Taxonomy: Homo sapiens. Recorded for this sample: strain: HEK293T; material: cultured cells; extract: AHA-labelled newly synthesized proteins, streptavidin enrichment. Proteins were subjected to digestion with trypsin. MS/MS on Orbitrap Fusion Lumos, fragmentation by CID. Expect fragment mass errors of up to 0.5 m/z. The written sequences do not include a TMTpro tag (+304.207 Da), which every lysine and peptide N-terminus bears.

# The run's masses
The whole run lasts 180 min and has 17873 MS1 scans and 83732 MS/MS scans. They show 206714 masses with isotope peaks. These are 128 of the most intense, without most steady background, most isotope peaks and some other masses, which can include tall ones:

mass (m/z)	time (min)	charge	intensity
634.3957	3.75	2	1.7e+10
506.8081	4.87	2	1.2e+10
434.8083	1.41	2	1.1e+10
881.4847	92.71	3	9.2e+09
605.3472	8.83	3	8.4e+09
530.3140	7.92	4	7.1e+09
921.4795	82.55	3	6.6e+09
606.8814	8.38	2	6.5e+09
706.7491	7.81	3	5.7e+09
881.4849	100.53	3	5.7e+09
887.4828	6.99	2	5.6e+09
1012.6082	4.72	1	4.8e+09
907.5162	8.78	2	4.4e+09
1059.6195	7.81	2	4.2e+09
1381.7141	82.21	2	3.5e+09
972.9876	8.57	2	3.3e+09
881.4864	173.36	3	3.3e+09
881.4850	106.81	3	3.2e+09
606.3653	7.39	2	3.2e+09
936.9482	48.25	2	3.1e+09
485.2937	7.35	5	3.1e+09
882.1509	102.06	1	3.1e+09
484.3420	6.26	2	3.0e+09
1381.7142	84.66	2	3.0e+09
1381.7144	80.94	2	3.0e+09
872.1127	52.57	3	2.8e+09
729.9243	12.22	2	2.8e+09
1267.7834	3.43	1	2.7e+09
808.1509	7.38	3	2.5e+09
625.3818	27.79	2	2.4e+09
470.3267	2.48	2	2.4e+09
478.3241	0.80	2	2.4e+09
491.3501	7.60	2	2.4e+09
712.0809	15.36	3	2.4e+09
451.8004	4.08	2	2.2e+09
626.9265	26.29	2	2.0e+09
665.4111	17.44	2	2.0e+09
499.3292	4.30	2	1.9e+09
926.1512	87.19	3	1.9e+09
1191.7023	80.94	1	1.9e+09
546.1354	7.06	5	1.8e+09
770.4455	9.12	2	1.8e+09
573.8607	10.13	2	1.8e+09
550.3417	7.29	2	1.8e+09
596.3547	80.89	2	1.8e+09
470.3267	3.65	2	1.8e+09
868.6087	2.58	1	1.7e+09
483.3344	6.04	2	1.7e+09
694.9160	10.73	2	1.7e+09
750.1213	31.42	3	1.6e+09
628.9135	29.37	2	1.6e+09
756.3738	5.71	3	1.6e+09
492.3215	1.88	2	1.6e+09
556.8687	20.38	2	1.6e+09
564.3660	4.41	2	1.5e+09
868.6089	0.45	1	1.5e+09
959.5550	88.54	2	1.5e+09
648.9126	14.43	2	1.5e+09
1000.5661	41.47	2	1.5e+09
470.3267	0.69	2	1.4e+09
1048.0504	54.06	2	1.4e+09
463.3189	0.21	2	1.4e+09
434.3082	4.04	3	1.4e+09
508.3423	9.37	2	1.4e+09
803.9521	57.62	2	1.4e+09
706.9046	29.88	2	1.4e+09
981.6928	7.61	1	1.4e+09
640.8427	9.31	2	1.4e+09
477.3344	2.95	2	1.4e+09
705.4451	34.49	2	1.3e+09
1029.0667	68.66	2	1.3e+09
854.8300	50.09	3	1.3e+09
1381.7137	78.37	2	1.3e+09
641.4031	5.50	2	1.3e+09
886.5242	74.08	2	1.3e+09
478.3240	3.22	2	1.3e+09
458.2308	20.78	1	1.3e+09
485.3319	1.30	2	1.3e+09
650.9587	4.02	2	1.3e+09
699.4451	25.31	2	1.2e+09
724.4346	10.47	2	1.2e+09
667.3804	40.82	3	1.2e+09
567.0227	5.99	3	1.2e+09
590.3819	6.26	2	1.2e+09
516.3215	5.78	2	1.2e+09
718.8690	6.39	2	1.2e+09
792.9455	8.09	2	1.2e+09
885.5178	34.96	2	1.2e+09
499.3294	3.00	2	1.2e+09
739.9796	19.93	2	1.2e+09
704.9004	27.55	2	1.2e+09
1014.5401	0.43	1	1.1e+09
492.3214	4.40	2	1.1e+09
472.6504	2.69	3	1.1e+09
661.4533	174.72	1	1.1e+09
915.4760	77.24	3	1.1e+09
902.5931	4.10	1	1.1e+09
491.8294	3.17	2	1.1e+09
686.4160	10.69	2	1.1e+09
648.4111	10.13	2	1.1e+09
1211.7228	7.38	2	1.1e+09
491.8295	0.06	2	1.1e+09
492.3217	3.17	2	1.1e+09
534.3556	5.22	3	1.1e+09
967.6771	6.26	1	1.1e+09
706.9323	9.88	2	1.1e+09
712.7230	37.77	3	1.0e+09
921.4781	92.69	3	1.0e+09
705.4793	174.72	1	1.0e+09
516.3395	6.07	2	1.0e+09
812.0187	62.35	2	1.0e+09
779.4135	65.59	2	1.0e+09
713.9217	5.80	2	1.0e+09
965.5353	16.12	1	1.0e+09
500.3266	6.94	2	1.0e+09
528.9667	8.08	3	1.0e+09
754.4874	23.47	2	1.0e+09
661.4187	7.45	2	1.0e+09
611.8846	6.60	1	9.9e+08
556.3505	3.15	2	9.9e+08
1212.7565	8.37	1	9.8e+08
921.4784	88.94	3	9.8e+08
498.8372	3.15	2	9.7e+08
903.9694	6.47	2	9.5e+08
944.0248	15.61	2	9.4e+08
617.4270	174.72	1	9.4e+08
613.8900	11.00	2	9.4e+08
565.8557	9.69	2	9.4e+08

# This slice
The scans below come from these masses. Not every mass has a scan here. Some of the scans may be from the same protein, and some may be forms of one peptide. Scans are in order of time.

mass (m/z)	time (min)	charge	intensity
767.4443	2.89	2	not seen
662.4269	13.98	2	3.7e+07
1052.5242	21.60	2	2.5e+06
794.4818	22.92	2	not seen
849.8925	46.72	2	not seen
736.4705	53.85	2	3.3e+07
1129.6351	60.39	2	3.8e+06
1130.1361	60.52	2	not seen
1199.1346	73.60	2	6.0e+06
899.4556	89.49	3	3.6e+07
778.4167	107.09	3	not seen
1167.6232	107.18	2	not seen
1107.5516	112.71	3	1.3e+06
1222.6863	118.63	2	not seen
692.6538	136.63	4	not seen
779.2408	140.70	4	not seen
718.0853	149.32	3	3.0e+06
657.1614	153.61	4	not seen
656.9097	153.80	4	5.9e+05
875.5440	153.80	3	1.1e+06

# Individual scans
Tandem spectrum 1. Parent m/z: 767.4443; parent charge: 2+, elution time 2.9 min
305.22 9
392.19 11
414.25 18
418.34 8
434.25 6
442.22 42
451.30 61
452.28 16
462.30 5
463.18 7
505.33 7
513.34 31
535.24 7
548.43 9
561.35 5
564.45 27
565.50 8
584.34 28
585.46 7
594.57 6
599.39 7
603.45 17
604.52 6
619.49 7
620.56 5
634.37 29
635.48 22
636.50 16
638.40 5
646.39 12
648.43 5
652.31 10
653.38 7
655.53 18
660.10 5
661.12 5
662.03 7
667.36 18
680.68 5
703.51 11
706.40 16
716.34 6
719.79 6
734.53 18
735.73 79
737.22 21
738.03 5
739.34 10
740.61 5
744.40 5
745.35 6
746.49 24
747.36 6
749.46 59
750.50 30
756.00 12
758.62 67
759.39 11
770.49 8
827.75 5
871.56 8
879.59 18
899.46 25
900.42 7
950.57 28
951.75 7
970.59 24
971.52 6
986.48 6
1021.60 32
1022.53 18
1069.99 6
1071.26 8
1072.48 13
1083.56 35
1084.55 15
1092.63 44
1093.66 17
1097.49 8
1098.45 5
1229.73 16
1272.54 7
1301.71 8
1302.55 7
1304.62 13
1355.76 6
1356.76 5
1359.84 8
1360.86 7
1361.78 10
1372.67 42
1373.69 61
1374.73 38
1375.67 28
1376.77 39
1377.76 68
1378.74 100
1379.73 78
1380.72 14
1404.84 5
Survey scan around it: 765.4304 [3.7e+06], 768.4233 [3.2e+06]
Top candidate: HAAADEALK - 99%
Source protein: NF-kappa-B-repressing factor (NKRF, O15226)
Annotated peaks: 451.30 (y1) | 564.45 (y2) | 635.48 (y3) | 879.59 (y5) | 950.57 (y6) | 1021.60 (y7) | 1092.63 (y8) | 442.22 (b1) | 513.34 (b2) | 584.34 (b3) | 655.53 (b4) | 770.49 (b5) | 899.46 (b6) | 970.59 (b7) | 1083.56 (b8) | 434.25 (y1-NH3) | 746.49 (y4-H2O) | 414.25 (a1) | 871.56 (a6) | 758.62 (precursor-H2O++) | 452.28 (y1 13C) | 565.50 (y2 13C) | 585.46 (b3 13C) | 747.36 (y4-H2O 13C) | 900.42 (b6 13C) | 951.75 (y6 13C) | 971.52 (b7 13C) | 1022.53 (y7 13C) | 1084.55 (b8 13C) | 1093.66 (y8 13C)

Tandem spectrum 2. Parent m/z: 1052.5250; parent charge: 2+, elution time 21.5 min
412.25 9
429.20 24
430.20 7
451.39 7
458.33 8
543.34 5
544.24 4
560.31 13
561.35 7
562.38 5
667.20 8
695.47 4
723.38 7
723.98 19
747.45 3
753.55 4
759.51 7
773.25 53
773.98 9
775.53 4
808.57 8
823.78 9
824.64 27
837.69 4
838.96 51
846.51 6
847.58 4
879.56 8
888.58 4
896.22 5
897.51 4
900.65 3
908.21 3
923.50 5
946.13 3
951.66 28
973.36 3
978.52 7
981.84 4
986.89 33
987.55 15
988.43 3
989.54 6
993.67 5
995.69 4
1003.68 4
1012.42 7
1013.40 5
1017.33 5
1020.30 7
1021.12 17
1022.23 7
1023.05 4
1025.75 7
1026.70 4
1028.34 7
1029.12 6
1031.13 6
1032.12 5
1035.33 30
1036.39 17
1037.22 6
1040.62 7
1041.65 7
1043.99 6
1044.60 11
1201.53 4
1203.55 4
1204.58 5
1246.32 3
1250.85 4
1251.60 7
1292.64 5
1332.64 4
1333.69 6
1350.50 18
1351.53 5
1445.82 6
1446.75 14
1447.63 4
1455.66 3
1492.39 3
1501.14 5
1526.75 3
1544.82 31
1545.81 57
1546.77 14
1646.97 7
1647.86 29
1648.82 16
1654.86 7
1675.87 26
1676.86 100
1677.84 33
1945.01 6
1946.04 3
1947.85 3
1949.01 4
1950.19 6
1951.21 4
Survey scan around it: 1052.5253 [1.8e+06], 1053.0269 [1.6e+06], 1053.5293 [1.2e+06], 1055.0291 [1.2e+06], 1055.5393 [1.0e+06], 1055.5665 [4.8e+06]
Top candidate: QEGQVGHYELVMPQAN - 99%
Source protein: NF-kappa-B-repressing factor (NKRF, O15226)
Annotated peaks: 429.20 (y4) | 560.31 (y5) | 1201.53 (y10) | 747.45 (b4) | 846.51 (b5) | 1040.62 (b7) | 1203.55 (b8) | 1332.64 (b9) | 667.20 (b9++) | 1445.82 (b10) | 1544.82 (b11) | 773.25 (b11++) | 1675.87 (b12) | 986.89 (b15++) | 412.25 (y4-NH3) | 1654.86 (y15-NH3) | 1526.75 (b11-H2O) | 1012.42 (a7) | 1647.86 (a12) | 430.20 (y4 13C) | 847.58 (b5 13C)

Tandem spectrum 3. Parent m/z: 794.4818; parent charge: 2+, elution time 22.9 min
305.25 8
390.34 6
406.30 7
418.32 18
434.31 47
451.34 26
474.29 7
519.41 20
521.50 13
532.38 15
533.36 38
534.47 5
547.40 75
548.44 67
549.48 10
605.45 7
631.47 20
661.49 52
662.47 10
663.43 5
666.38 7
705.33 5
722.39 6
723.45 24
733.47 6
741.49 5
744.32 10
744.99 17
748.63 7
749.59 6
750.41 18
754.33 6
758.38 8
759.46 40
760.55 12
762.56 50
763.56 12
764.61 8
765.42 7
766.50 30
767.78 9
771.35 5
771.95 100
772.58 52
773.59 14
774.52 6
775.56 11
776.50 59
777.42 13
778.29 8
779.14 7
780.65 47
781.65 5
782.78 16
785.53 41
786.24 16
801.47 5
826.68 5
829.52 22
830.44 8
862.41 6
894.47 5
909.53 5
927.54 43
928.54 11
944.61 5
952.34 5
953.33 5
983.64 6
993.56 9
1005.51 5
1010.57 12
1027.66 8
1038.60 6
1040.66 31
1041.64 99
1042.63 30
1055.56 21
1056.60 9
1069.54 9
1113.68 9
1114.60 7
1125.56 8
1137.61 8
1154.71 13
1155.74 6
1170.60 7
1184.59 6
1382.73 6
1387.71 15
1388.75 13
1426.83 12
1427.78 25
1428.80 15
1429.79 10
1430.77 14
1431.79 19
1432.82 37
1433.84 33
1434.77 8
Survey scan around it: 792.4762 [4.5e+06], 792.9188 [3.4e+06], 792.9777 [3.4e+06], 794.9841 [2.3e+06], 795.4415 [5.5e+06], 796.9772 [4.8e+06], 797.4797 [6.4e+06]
Top candidate: EIPPADIPK - 99%
Source protein: NF-kappa-B-repressing factor (NKRF, O15226)
Annotated peaks: 451.34 (y1) | 548.44 (y2) | 661.49 (y3) | 776.50 (y4) | 944.61 (y6) | 1041.64 (y7) | 521.50 (y7++) | 1154.71 (y8) | 434.31 (b1) | 547.40 (b2) | 741.49 (b4) | 927.54 (b6) | 1040.66 (b7) | 1137.61 (b8) | 759.46 (y4-NH3) | 829.52 (y5-H2O) | 723.45 (b4-H2O) | 909.53 (b6-H2O) | 406.30 (a1) | 519.41 (a2) | 785.53 (precursor-H2O++) | 549.48 (y2 13C) | 662.47 (y3 13C) | 760.55 (y4-NH3 13C) | 777.42 (y4 13C) | 928.54 (b6 13C) | 1042.63 (y7 13C) | 1155.74 (y8 13C)

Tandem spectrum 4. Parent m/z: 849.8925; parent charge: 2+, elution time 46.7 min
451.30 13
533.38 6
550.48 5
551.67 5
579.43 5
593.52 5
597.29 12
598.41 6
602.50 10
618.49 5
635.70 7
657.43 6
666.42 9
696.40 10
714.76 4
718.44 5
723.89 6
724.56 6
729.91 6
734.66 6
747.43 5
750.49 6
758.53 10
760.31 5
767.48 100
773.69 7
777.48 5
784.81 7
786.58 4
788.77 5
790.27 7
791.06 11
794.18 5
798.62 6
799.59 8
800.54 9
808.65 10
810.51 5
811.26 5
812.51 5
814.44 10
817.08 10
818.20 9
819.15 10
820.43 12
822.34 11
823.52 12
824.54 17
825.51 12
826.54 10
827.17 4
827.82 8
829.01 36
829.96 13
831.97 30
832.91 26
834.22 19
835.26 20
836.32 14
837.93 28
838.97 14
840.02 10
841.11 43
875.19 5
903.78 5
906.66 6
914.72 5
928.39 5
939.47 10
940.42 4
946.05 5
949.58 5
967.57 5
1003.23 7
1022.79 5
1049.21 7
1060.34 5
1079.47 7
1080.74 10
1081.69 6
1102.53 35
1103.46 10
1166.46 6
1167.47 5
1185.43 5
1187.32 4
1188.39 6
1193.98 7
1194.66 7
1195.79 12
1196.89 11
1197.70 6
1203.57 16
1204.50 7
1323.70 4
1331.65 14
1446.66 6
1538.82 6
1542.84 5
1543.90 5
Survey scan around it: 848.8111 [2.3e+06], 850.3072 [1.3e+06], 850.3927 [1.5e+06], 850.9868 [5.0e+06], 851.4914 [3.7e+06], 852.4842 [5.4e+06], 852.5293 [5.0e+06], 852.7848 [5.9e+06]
Top candidate: DIYQDYTQDSF - 90%
Source protein: NF-kappa-B-repressing factor (NKRF, O15226)
Annotated peaks: 597.29 (y5) | 760.31 (y6) | 1166.46 (y9) | 533.38 (b2) | 696.40 (b3) | 824.54 (b4) | 939.47 (b5) | 1102.53 (b6) | 1203.57 (b7) | 1331.65 (b8) | 1446.66 (b9) | 841.11 (precursor-H2O++) | 598.41 (y5 13C) | 940.42 (b5 13C) | 1103.46 (b6 13C) | 1167.47 (y9 13C) | 1204.50 (b7 13C)

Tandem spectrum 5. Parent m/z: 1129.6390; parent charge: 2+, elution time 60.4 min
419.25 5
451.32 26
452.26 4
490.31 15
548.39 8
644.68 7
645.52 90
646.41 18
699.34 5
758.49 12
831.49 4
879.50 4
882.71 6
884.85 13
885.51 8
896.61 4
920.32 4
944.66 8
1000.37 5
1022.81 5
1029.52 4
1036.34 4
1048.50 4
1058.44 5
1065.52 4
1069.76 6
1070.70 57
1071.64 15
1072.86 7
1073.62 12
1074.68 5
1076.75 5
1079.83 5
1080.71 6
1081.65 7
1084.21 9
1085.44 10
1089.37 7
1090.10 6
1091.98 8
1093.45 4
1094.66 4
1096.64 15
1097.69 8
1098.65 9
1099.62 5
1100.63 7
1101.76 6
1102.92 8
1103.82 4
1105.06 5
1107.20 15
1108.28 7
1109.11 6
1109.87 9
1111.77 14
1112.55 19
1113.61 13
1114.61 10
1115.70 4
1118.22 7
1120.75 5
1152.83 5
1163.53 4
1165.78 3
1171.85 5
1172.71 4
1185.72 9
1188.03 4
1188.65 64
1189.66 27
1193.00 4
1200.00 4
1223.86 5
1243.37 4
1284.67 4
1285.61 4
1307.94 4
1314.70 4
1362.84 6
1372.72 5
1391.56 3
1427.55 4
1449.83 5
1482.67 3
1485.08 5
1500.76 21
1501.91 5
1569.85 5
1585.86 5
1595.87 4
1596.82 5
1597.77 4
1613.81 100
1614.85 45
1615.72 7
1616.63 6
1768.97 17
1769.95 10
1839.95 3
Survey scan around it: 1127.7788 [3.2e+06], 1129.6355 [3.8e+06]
Top candidate: NAPPFLEDPSQLPPK - 99%
Source protein: Mitochondrial import inner membrane translocase subunit Tim17-B (TIMM17B, O60830)
Annotated peaks: 451.32 (y1) | 548.39 (y2) | 645.52 (y3) | 758.49 (y4) | 1070.70 (y7) | 1185.72 (y8) | 1314.70 (y9) | 1768.97 (y13) | 884.85 (y13++) | 1839.95 (y14) | 419.25 (b1) | 490.31 (b2) | 831.49 (b5) | 944.66 (b6) | 1073.62 (b7) | 1188.65 (b8) | 1285.61 (b9) | 1372.72 (b10) | 1500.76 (b11) | 1613.81 (b12) | 1482.67 (b11-H2O) | 1595.87 (b12-H2O) | 1596.82 (b12-NH3) | 1585.86 (a12) | 1120.75 (precursor-H2O++) | 452.26 (y1 13C) | 646.41 (y3 13C) | 1071.64 (y7 13C) | 1074.68 (b7 13C) | 1189.66 (b8 13C) | 1501.91 (b11 13C) | 1597.77 (b12-NH3 13C) | 1614.85 (b12 13C) | 1769.95 (y13 13C)

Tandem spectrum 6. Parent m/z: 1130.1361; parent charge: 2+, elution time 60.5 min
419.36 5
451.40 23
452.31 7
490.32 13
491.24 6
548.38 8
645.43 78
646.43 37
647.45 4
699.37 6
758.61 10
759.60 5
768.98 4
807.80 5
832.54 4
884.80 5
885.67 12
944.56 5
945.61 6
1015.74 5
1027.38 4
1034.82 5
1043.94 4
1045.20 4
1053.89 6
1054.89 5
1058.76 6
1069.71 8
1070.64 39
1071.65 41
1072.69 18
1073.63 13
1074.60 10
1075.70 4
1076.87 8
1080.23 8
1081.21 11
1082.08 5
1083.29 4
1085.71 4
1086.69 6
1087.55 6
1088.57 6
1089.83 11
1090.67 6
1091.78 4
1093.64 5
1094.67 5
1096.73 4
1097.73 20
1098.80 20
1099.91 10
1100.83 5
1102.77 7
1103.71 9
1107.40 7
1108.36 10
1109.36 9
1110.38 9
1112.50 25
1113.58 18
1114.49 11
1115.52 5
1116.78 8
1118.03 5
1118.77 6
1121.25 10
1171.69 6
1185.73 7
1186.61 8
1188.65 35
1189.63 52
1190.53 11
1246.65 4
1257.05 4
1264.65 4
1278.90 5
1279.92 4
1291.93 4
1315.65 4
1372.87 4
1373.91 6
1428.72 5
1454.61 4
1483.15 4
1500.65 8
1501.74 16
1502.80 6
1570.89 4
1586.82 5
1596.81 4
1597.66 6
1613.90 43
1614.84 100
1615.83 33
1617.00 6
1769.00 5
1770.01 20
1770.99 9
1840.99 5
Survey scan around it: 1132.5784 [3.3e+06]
Compared with scan 5, the neutral mass is about 0.99 Da heavier. Shared peaks include that scan's b6, b7, b8, b10, y1, y2, y3 and y4.
Top candidate: NAPPFLEDPSQ[+0.9840]LPPK - 90%
Source protein: Mitochondrial import inner membrane translocase subunit Tim17-B (TIMM17B, O60830)
Annotated peaks: 451.40 (y1) | 548.38 (y2) | 645.43 (y3) | 758.61 (y4) | 1071.65 (y7) | 1186.61 (y8) | 1315.65 (y9) | 1428.72 (y10) | 1770.01 (y13) | 885.67 (y13++) | 1840.99 (y14) | 419.36 (b1) | 490.32 (b2) | 944.56 (b6) | 1073.63 (b7) | 1188.65 (b8) | 1372.87 (b10) | 1501.74 (b11) | 1614.84 (b12) | 1171.69 (b8-NH3) | 1596.81 (b12-H2O) | 1586.82 (a12) | 1121.25 (precursor-H2O++) | 452.31 (y1 13C) | 491.24 (b2 13C) | 646.43 (y3 13C) | 759.60 (y4 13C) | 1072.69 (y7 13C) | 1074.60 (b7 13C) | 1502.80 (b11 13C) | 1615.83 (b12 13C) | 1770.99 (y13 13C)

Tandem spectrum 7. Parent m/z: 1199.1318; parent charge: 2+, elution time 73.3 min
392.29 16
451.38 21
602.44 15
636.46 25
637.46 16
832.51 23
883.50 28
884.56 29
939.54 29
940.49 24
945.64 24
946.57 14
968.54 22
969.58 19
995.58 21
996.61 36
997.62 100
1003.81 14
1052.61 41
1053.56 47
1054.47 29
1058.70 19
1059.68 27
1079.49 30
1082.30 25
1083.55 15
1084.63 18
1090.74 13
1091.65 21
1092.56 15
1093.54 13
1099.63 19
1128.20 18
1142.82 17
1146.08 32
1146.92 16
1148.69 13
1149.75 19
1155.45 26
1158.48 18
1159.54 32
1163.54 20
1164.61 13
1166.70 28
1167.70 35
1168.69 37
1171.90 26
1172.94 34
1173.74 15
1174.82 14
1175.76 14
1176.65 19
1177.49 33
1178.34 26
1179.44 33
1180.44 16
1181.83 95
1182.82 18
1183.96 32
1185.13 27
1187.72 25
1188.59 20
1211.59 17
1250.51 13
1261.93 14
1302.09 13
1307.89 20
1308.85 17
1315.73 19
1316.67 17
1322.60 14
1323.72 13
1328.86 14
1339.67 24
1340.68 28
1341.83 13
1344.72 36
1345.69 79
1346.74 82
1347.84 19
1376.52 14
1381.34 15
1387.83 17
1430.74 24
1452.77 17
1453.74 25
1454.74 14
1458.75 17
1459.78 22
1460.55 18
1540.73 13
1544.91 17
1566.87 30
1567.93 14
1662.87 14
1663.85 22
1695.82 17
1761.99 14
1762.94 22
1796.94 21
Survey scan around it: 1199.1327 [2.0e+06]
Top candidate: SPITELLEQNGGYGSATLSR - 90%
Source protein: Cyclin-G-associated kinase (GAK, O14976)
Annotated peaks: 968.54 (y10) | 1339.67 (y13) | 1452.77 (y14) | 1003.81 (y19++) | 392.29 (b1) | 602.44 (b3) | 832.51 (b5) | 945.64 (b6) | 1058.70 (b7) | 1187.72 (b8) | 1315.73 (b9) | 1322.60 (y13-NH3) | 946.57 (b6 13C) | 1188.59 (b8 13C) | 1316.67 (b9 13C) | 1323.72 (y13-NH3 13C)

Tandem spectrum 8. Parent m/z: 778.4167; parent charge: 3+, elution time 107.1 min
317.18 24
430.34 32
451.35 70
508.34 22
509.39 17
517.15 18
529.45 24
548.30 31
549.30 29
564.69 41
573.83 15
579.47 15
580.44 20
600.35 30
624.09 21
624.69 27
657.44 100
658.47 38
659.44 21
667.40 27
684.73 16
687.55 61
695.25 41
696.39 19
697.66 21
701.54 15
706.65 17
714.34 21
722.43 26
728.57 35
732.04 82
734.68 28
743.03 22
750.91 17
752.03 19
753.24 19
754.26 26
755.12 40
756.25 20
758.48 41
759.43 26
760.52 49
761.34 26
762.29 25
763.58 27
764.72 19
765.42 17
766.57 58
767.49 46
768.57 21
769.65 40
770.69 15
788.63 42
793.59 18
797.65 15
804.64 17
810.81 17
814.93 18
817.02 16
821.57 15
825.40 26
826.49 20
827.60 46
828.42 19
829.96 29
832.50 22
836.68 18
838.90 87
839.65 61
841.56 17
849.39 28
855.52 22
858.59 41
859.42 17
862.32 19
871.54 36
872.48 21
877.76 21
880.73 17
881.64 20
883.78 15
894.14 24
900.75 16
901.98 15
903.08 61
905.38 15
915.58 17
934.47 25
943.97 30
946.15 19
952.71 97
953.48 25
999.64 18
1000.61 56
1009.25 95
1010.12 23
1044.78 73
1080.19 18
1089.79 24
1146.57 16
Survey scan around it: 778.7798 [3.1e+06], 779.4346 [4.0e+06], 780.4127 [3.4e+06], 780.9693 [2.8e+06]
Top candidate: EDPWNSITSGALTGAVLAAR - 90%
Source protein: Mitochondrial import inner membrane translocase subunit Tim17-B (TIMM17B, O60830)
Annotated peaks: 317.18 (y3) | 430.34 (y4) | 529.45 (y5) | 600.35 (y6) | 657.44 (y7) | 758.48 (y8) | 871.54 (y9) | 999.64 (y11) | 832.50 (b4) | 1146.57 (b7) | 732.04 (b11++) | 788.63 (b12++) | 838.90 (b13++) | 903.08 (b15++) | 952.71 (b16++) | 1009.25 (b17++) | 1044.78 (b18++) | 1080.19 (b19++) | 687.55 (b10-H2O++) | 858.59 (b14-H2O++) | 658.47 (y7 13C) | 759.43 (y8 13C) | 872.48 (y9 13C)

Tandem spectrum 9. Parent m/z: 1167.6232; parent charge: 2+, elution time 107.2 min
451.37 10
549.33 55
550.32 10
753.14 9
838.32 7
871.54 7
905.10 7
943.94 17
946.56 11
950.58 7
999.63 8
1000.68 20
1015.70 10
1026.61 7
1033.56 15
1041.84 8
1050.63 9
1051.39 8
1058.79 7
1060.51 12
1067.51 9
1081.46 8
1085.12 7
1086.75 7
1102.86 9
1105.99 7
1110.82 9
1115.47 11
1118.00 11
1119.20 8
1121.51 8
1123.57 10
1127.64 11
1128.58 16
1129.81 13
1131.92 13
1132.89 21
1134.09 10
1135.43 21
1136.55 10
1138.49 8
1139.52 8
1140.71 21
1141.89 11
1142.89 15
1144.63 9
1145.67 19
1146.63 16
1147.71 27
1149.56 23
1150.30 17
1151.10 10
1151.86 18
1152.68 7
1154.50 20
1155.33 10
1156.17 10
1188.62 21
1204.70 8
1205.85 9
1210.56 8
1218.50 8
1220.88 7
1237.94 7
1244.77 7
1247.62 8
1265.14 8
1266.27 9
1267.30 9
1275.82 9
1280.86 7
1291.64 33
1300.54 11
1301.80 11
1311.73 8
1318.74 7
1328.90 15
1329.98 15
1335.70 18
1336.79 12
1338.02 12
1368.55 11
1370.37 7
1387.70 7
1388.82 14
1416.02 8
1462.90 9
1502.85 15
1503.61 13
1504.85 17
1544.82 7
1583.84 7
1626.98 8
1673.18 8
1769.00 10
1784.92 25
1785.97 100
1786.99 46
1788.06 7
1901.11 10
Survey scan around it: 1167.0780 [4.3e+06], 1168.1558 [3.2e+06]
Top candidate: EDPWNSITSGALTGAVLAAR isolated at M+1 - 85%
Source protein: Mitochondrial import inner membrane translocase subunit Tim17-B (TIMM17B, O60830)
Annotated peaks: 871.54 (y9) | 999.63 (y11) | 1086.75 (y12) | 1387.70 (y15) | 1784.92 (y18) | 950.58 (y19++) | 549.33 (b2) | 946.56 (b5) | 1033.56 (b6) | 1247.62 (b8) | 1462.90 (b11) | 1128.58 (b7-H2O) | 550.32 (b2 13C)

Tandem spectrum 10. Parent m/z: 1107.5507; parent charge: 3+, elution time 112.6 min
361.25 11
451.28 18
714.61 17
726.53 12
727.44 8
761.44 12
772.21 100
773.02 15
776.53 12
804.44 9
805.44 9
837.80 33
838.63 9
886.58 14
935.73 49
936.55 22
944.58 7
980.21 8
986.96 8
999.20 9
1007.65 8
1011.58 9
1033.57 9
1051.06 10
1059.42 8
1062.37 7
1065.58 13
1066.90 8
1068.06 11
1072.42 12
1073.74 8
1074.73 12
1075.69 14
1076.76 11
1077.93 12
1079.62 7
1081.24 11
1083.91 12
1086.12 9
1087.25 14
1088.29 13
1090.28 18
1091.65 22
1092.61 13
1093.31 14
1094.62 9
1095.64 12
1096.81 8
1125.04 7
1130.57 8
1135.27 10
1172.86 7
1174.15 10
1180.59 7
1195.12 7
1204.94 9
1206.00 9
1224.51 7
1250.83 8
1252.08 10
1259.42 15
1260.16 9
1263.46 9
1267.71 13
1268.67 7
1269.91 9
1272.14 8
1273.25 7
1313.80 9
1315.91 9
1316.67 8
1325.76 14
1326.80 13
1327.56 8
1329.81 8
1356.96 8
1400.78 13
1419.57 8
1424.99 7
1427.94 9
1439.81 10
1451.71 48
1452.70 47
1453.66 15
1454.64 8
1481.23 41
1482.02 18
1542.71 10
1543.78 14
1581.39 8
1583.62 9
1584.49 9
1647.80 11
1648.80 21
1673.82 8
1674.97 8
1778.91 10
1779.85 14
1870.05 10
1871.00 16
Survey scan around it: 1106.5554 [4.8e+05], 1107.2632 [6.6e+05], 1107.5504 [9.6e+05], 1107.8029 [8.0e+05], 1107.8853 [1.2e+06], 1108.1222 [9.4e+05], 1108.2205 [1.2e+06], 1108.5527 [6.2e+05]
Top candidate: RPLWESGPTVDMPVPSSFNDISQDWR - 99%
Source protein: Beta-glucuronidase (GUSB, P08236)
Annotated peaks: 361.25 (y2) | 804.44 (y6) | 1033.57 (y8) | 1180.59 (y9) | 1267.71 (y10) | 1451.71 (y12) | 726.53 (y12++) | 1647.80 (y14) | 1778.91 (y15) | 1325.76 (y23++) | 1073.74 (b6) | 1130.57 (b7) | 1427.94 (b10) | 714.61 (b10++) | 1542.71 (b11) | 772.21 (b11++) | 1673.82 (b12) | 837.80 (b12++) | 1870.05 (b14) | 935.73 (b14++) | 1259.42 (b20++) | 1315.91 (b21++) | 1268.67 (y10 13C) | 1452.70 (y12 13C) | 1674.97 (b12 13C)

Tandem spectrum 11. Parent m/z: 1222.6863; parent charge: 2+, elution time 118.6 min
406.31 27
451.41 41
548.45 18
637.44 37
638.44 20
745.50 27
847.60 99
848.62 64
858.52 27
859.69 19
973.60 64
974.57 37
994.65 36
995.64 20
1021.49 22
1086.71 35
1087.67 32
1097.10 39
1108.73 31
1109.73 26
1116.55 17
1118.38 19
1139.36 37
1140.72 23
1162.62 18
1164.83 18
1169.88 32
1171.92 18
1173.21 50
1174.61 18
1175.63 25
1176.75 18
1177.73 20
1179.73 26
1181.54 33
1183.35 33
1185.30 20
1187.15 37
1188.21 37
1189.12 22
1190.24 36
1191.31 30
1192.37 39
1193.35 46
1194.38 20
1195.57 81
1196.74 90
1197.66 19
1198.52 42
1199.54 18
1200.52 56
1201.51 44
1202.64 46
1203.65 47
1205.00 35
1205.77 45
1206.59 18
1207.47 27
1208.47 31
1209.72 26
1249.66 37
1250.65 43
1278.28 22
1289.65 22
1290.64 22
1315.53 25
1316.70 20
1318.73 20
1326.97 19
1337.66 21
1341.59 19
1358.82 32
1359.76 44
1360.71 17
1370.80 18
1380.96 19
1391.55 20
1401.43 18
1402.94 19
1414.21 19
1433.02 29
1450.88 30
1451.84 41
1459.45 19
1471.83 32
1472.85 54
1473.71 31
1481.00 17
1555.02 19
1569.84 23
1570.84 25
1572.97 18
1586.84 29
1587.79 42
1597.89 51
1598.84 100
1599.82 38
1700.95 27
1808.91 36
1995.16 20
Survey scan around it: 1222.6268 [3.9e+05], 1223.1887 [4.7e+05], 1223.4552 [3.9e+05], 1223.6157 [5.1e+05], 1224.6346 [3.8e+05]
Top candidate: TPEIIDLYSNFPIGEK - 90%
Source protein: Cyclin-G-associated kinase (GAK, O14976)
Annotated peaks: 451.41 (y1) | 637.44 (y3) | 847.60 (y5) | 994.65 (y6) | 1108.73 (y7) | 1195.57 (y8) | 1358.82 (y9) | 1471.83 (y10) | 1586.84 (y11) | 406.31 (b1) | 745.50 (b4) | 858.52 (b5) | 973.60 (b6) | 1086.71 (b7) | 1249.66 (b8) | 1450.88 (b10) | 1597.89 (b11) | 1177.73 (y8-H2O) | 1318.73 (b9-H2O) | 1569.84 (y11-NH3 or a11) | 638.44 (y3 13C) | 848.62 (y5 13C) | 859.69 (b5 13C) | 974.57 (b6 13C) | 995.64 (y6 13C) | 1109.73 (y7 13C)

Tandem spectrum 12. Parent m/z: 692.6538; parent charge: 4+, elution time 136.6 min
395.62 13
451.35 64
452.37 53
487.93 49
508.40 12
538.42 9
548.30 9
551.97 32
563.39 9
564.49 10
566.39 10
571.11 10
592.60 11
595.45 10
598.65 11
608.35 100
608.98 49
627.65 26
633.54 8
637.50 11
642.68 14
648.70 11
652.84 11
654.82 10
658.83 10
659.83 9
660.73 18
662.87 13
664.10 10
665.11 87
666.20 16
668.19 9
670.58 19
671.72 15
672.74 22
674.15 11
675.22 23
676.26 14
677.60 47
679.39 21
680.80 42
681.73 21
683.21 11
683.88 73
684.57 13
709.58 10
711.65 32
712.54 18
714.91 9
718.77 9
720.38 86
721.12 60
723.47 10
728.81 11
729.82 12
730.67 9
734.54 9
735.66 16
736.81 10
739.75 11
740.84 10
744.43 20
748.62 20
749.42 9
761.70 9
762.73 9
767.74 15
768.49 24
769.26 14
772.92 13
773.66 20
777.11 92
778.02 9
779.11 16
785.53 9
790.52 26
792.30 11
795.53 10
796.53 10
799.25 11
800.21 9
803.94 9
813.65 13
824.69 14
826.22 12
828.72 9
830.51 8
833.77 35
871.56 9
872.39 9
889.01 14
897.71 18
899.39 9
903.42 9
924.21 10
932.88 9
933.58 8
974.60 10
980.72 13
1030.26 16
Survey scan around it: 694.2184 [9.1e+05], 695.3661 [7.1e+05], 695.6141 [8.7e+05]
Top candidate: DEQILAQLLPLLHGNVNGSK - 99%
Source protein: Chromatin assembly factor 1 subunit A (CHAF1A, Q13111)
Annotated peaks: 451.35 (y1) | 538.42 (y2) | 595.45 (y3) | 709.58 (y4) | 720.38 (y11++) | 777.11 (y12++) | 833.77 (y13++) | 897.71 (y14++) | 677.60 (b3) | 974.60 (b6) | 1030.26 (b16++) | 980.72 (b15++ or y16-H2O++)

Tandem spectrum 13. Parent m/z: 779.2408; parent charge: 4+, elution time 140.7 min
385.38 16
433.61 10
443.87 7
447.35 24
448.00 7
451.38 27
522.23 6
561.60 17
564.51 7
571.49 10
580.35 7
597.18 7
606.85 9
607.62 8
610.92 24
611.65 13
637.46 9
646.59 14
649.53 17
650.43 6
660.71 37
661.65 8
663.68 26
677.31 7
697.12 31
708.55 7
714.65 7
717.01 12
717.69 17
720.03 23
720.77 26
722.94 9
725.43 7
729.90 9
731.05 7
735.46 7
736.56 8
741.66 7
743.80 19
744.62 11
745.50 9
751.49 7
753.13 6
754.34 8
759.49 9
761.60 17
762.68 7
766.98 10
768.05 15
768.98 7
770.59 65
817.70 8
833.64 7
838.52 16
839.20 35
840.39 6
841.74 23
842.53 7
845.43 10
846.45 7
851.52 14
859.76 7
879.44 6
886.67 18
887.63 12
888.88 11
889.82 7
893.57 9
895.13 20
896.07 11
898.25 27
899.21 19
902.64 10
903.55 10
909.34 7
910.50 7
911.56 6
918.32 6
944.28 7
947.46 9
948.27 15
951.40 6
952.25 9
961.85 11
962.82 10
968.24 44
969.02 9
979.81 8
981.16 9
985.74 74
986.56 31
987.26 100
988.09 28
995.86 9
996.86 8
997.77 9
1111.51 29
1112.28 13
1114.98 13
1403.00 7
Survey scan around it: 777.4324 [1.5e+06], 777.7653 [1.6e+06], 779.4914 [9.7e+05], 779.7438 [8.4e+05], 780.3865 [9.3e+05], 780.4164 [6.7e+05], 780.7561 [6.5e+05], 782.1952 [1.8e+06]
Top candidate: GKVPMVVLQDILAVRPPQIK - 99%
Source protein: Chromatin assembly factor 1 subunit A (CHAF1A, Q13111)
Annotated peaks: 451.38 (y1) | 564.51 (y2) | 886.67 (y5) | 443.87 (y5++) | 571.49 (y7++) | 606.85 (y8++) | 663.68 (y9++) | 720.03 (y10++) | 841.74 (y12++) | 898.25 (y13++) | 947.46 (y14++) | 1111.51 (y17++) | 893.57 (b3) | 447.35 (b3++) | 610.92 (b6++) | 660.71 (b7++) | 717.01 (b8++) | 838.52 (b10++) | 895.13 (b11++) | 987.26 (b13++) | 1114.98 (b15++) | 561.60 (b5++ or y12+++) | 887.63 (y5 13C)

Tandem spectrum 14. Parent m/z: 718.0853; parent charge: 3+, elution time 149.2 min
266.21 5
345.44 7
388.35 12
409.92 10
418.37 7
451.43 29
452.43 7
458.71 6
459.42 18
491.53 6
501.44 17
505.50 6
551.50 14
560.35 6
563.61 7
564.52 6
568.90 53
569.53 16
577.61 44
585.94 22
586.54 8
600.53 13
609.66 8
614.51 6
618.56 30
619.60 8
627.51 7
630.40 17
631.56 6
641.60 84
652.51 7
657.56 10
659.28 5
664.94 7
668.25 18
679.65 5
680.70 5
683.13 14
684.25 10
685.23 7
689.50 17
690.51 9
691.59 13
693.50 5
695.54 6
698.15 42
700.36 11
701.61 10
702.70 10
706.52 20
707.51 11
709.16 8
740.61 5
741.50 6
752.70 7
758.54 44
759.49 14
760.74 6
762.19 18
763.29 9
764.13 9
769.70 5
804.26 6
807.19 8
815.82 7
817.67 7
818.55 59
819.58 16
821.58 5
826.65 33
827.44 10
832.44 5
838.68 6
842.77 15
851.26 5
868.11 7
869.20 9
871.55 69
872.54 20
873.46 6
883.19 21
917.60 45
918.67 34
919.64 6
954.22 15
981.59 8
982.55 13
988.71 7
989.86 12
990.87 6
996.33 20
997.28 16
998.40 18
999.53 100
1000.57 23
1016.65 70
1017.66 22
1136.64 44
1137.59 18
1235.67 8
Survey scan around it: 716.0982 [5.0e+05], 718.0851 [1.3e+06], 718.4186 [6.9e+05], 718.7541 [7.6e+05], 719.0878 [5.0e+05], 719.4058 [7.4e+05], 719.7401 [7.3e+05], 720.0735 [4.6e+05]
Top candidate: LSIAEVVHQLQEIAAAR - 99%
Source protein: Cyclin-G-associated kinase (GAK, O14976)
Annotated peaks: 388.35 (y4) | 501.44 (y5) | 630.40 (y6) | 758.54 (y7) | 871.55 (y8) | 999.53 (y9) | 1136.64 (y10) | 568.90 (y10++) | 1235.67 (y11) | 618.56 (y11++) | 668.25 (y12++) | 868.11 (y16++) | 418.37 (b1) | 505.50 (b2) | 689.50 (b4) | 818.55 (b5) | 917.60 (b6) | 1016.65 (b7) | 577.61 (b8++) | 641.60 (b9++) | 698.15 (b10++) | 762.19 (b11++) | 826.65 (b12++) | 883.19 (b13++) | 954.22 (b15++) | 989.86 (b16++) | 982.55 (y9-NH3) | 600.53 (b3-H2O) | 988.71 (a7) | 631.56 (y6 13C) | 690.51 (b4 13C) | 759.49 (y7 13C) | 819.58 (b5 13C) | 872.54 (y8 13C) | 1000.57 (y9 13C) | 1017.66 (b7 13C) | 1137.59 (y10 13C)

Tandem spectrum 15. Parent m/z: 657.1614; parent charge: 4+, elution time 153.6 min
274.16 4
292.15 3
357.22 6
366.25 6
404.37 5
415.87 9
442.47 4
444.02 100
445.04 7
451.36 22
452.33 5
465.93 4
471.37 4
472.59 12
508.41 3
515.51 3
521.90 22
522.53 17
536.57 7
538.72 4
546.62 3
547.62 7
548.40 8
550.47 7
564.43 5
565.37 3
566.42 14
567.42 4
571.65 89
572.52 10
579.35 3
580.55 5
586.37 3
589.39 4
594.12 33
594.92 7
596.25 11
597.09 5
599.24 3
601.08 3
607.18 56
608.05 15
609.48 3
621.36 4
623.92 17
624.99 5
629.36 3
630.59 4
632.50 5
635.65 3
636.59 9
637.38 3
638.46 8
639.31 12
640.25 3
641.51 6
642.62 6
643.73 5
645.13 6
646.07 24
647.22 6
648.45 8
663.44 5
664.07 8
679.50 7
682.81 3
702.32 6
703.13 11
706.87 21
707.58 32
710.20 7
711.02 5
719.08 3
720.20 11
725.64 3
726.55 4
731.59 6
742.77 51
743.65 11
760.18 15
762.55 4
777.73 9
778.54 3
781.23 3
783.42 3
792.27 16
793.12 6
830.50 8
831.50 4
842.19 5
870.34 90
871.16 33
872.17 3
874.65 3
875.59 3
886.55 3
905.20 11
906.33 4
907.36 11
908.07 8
Top candidate: VPMVVLQDILAVRPPQIK isolated at M+1 - 98%
Source protein: Chromatin assembly factor 1 subunit A (CHAF1A, Q13111)
Annotated peaks: 451.36 (y1) | 564.43 (y2) | 886.55 (y5) | 444.02 (y5++) | 521.90 (y6++) | 571.65 (y7++) | 607.18 (y8++) | 720.20 (y10++) | 777.73 (y11++) | 404.37 (b1) | 731.59 (b4) | 830.50 (b5) | 594.12 (b8++) | 706.87 (b10++) | 742.77 (b11++) | 792.27 (b12++) | 870.34 (b13++) | 452.33 (y1 13C) | 831.50 (b5 13C)

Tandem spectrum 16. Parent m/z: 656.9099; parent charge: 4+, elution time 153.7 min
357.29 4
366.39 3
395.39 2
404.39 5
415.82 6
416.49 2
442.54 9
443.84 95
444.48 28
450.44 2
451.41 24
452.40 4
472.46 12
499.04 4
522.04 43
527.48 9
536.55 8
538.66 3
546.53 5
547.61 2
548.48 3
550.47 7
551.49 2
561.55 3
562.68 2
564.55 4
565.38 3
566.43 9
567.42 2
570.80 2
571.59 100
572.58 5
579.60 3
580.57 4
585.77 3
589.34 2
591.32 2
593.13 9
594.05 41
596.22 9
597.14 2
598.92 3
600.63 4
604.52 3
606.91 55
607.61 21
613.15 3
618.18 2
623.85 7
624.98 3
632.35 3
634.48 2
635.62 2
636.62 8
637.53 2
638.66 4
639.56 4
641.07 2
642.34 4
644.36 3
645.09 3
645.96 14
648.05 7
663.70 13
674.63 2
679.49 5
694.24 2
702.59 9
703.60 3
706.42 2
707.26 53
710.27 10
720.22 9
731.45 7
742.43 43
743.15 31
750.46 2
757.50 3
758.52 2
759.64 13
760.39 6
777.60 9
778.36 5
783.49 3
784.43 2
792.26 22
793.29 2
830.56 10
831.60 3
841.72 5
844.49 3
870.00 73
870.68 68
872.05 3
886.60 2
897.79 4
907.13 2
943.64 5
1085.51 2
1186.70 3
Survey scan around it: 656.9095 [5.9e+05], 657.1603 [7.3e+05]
Relative to scan 13, the neutral mass is about 489.32 Da lighter. Recurring here: that scan's y1, y2, y5, y5++, y7++, y8++, y9++ and y10++. Moved by the same mass, divided by the ion's charge: scan 13's b3 to 404.39 (b1 here), b8++ to 472.46 (b6++ here), b10++ to 594.05 (b8++ here), b13++ to 742.43 (b11++ here), b15++ to 870.00 (b13++ here).
Top candidate: VPMVVLQDILAVRPPQIK - 99%
Source protein: Chromatin assembly factor 1 subunit A (CHAF1A, Q13111)
Annotated peaks: 451.41 (y1) | 564.55 (y2) | 886.60 (y5) | 443.84 (y5++) | 522.04 (y6++) | 571.59 (y7++) | 606.91 (y8++) | 663.70 (y9++) | 720.22 (y10++) | 777.60 (y11++) | 404.39 (b1) | 632.35 (b3) | 731.45 (b4) | 830.56 (b5) | 943.64 (b6) | 472.46 (b6++) | 1186.70 (b8) | 594.05 (b8++) | 707.26 (b10++) | 742.43 (b11++) | 792.26 (b12++) | 870.00 (b13++) | 452.40 (y1 13C) | 831.60 (b5 13C)

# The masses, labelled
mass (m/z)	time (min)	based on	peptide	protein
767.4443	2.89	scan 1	HAAADEALK	NKRF
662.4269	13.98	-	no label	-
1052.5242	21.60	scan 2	QEGQVGHYELVMPQAN	NKRF
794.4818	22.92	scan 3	EIPPADIPK	NKRF
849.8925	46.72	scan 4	DIYQDYTQDSF	NKRF
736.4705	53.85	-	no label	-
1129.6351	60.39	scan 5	NAPPFLEDPSQLPPK	TIMM17B
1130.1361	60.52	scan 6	NAPPFLEDPSQ[+0.9840]LPPK	TIMM17B
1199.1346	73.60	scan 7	SPITELLEQNGGYGSATLSR	GAK
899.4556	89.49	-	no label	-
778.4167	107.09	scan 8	EDPWNSITSGALTGAVLAAR	TIMM17B
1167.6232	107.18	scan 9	EDPWNSITSGALTGAVLAAR isolated at M+1	TIMM17B
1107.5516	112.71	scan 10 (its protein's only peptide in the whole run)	RPLWESGPTVDMPVPSSFNDISQDWR	GUSB (rests on one peptide)
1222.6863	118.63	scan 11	TPEIIDLYSNFPIGEK	GAK
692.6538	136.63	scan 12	DEQILAQLLPLLHGNVNGSK	CHAF1A
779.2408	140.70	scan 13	GKVPMVVLQDILAVRPPQIK	CHAF1A
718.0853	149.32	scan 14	LSIAEVVHQLQEIAAAR	GAK
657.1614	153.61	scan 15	VPMVVLQDILAVRPPQIK isolated at M+1	CHAF1A
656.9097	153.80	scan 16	VPMVVLQDILAVRPPQIK	CHAF1A
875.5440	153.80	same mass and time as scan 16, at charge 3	VPMVVLQDILAVRPPQIK	CHAF1A

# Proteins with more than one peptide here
- Scans 1, 2, 3 and 4: 4 peptides of NF-kappa-B-repressing factor (NKRF, O15226). These scans cover residues 95-105, 223-231, 399-407 and 675-690 of its 690 residues.
- Scans 5, 6, 8 and 9: 2 peptides of Mitochondrial import inner membrane translocase subunit Tim17-B (TIMM17B, O60830). These scans cover residues 87-106 and 143-157 of its 172 residues.
- Scans 7, 11 and 14: 3 peptides of Cyclin-G-associated kinase (GAK, O14976). These scans cover residues 228-243, 304-320 and 326-345 of its 1311 residues.
- Scans 12, 13, 15 and 16: 3 peptides of Chromatin assembly factor 1 subunit A (CHAF1A, Q13111). These scans cover residues 235-254 and 732-751 of its 956 residues.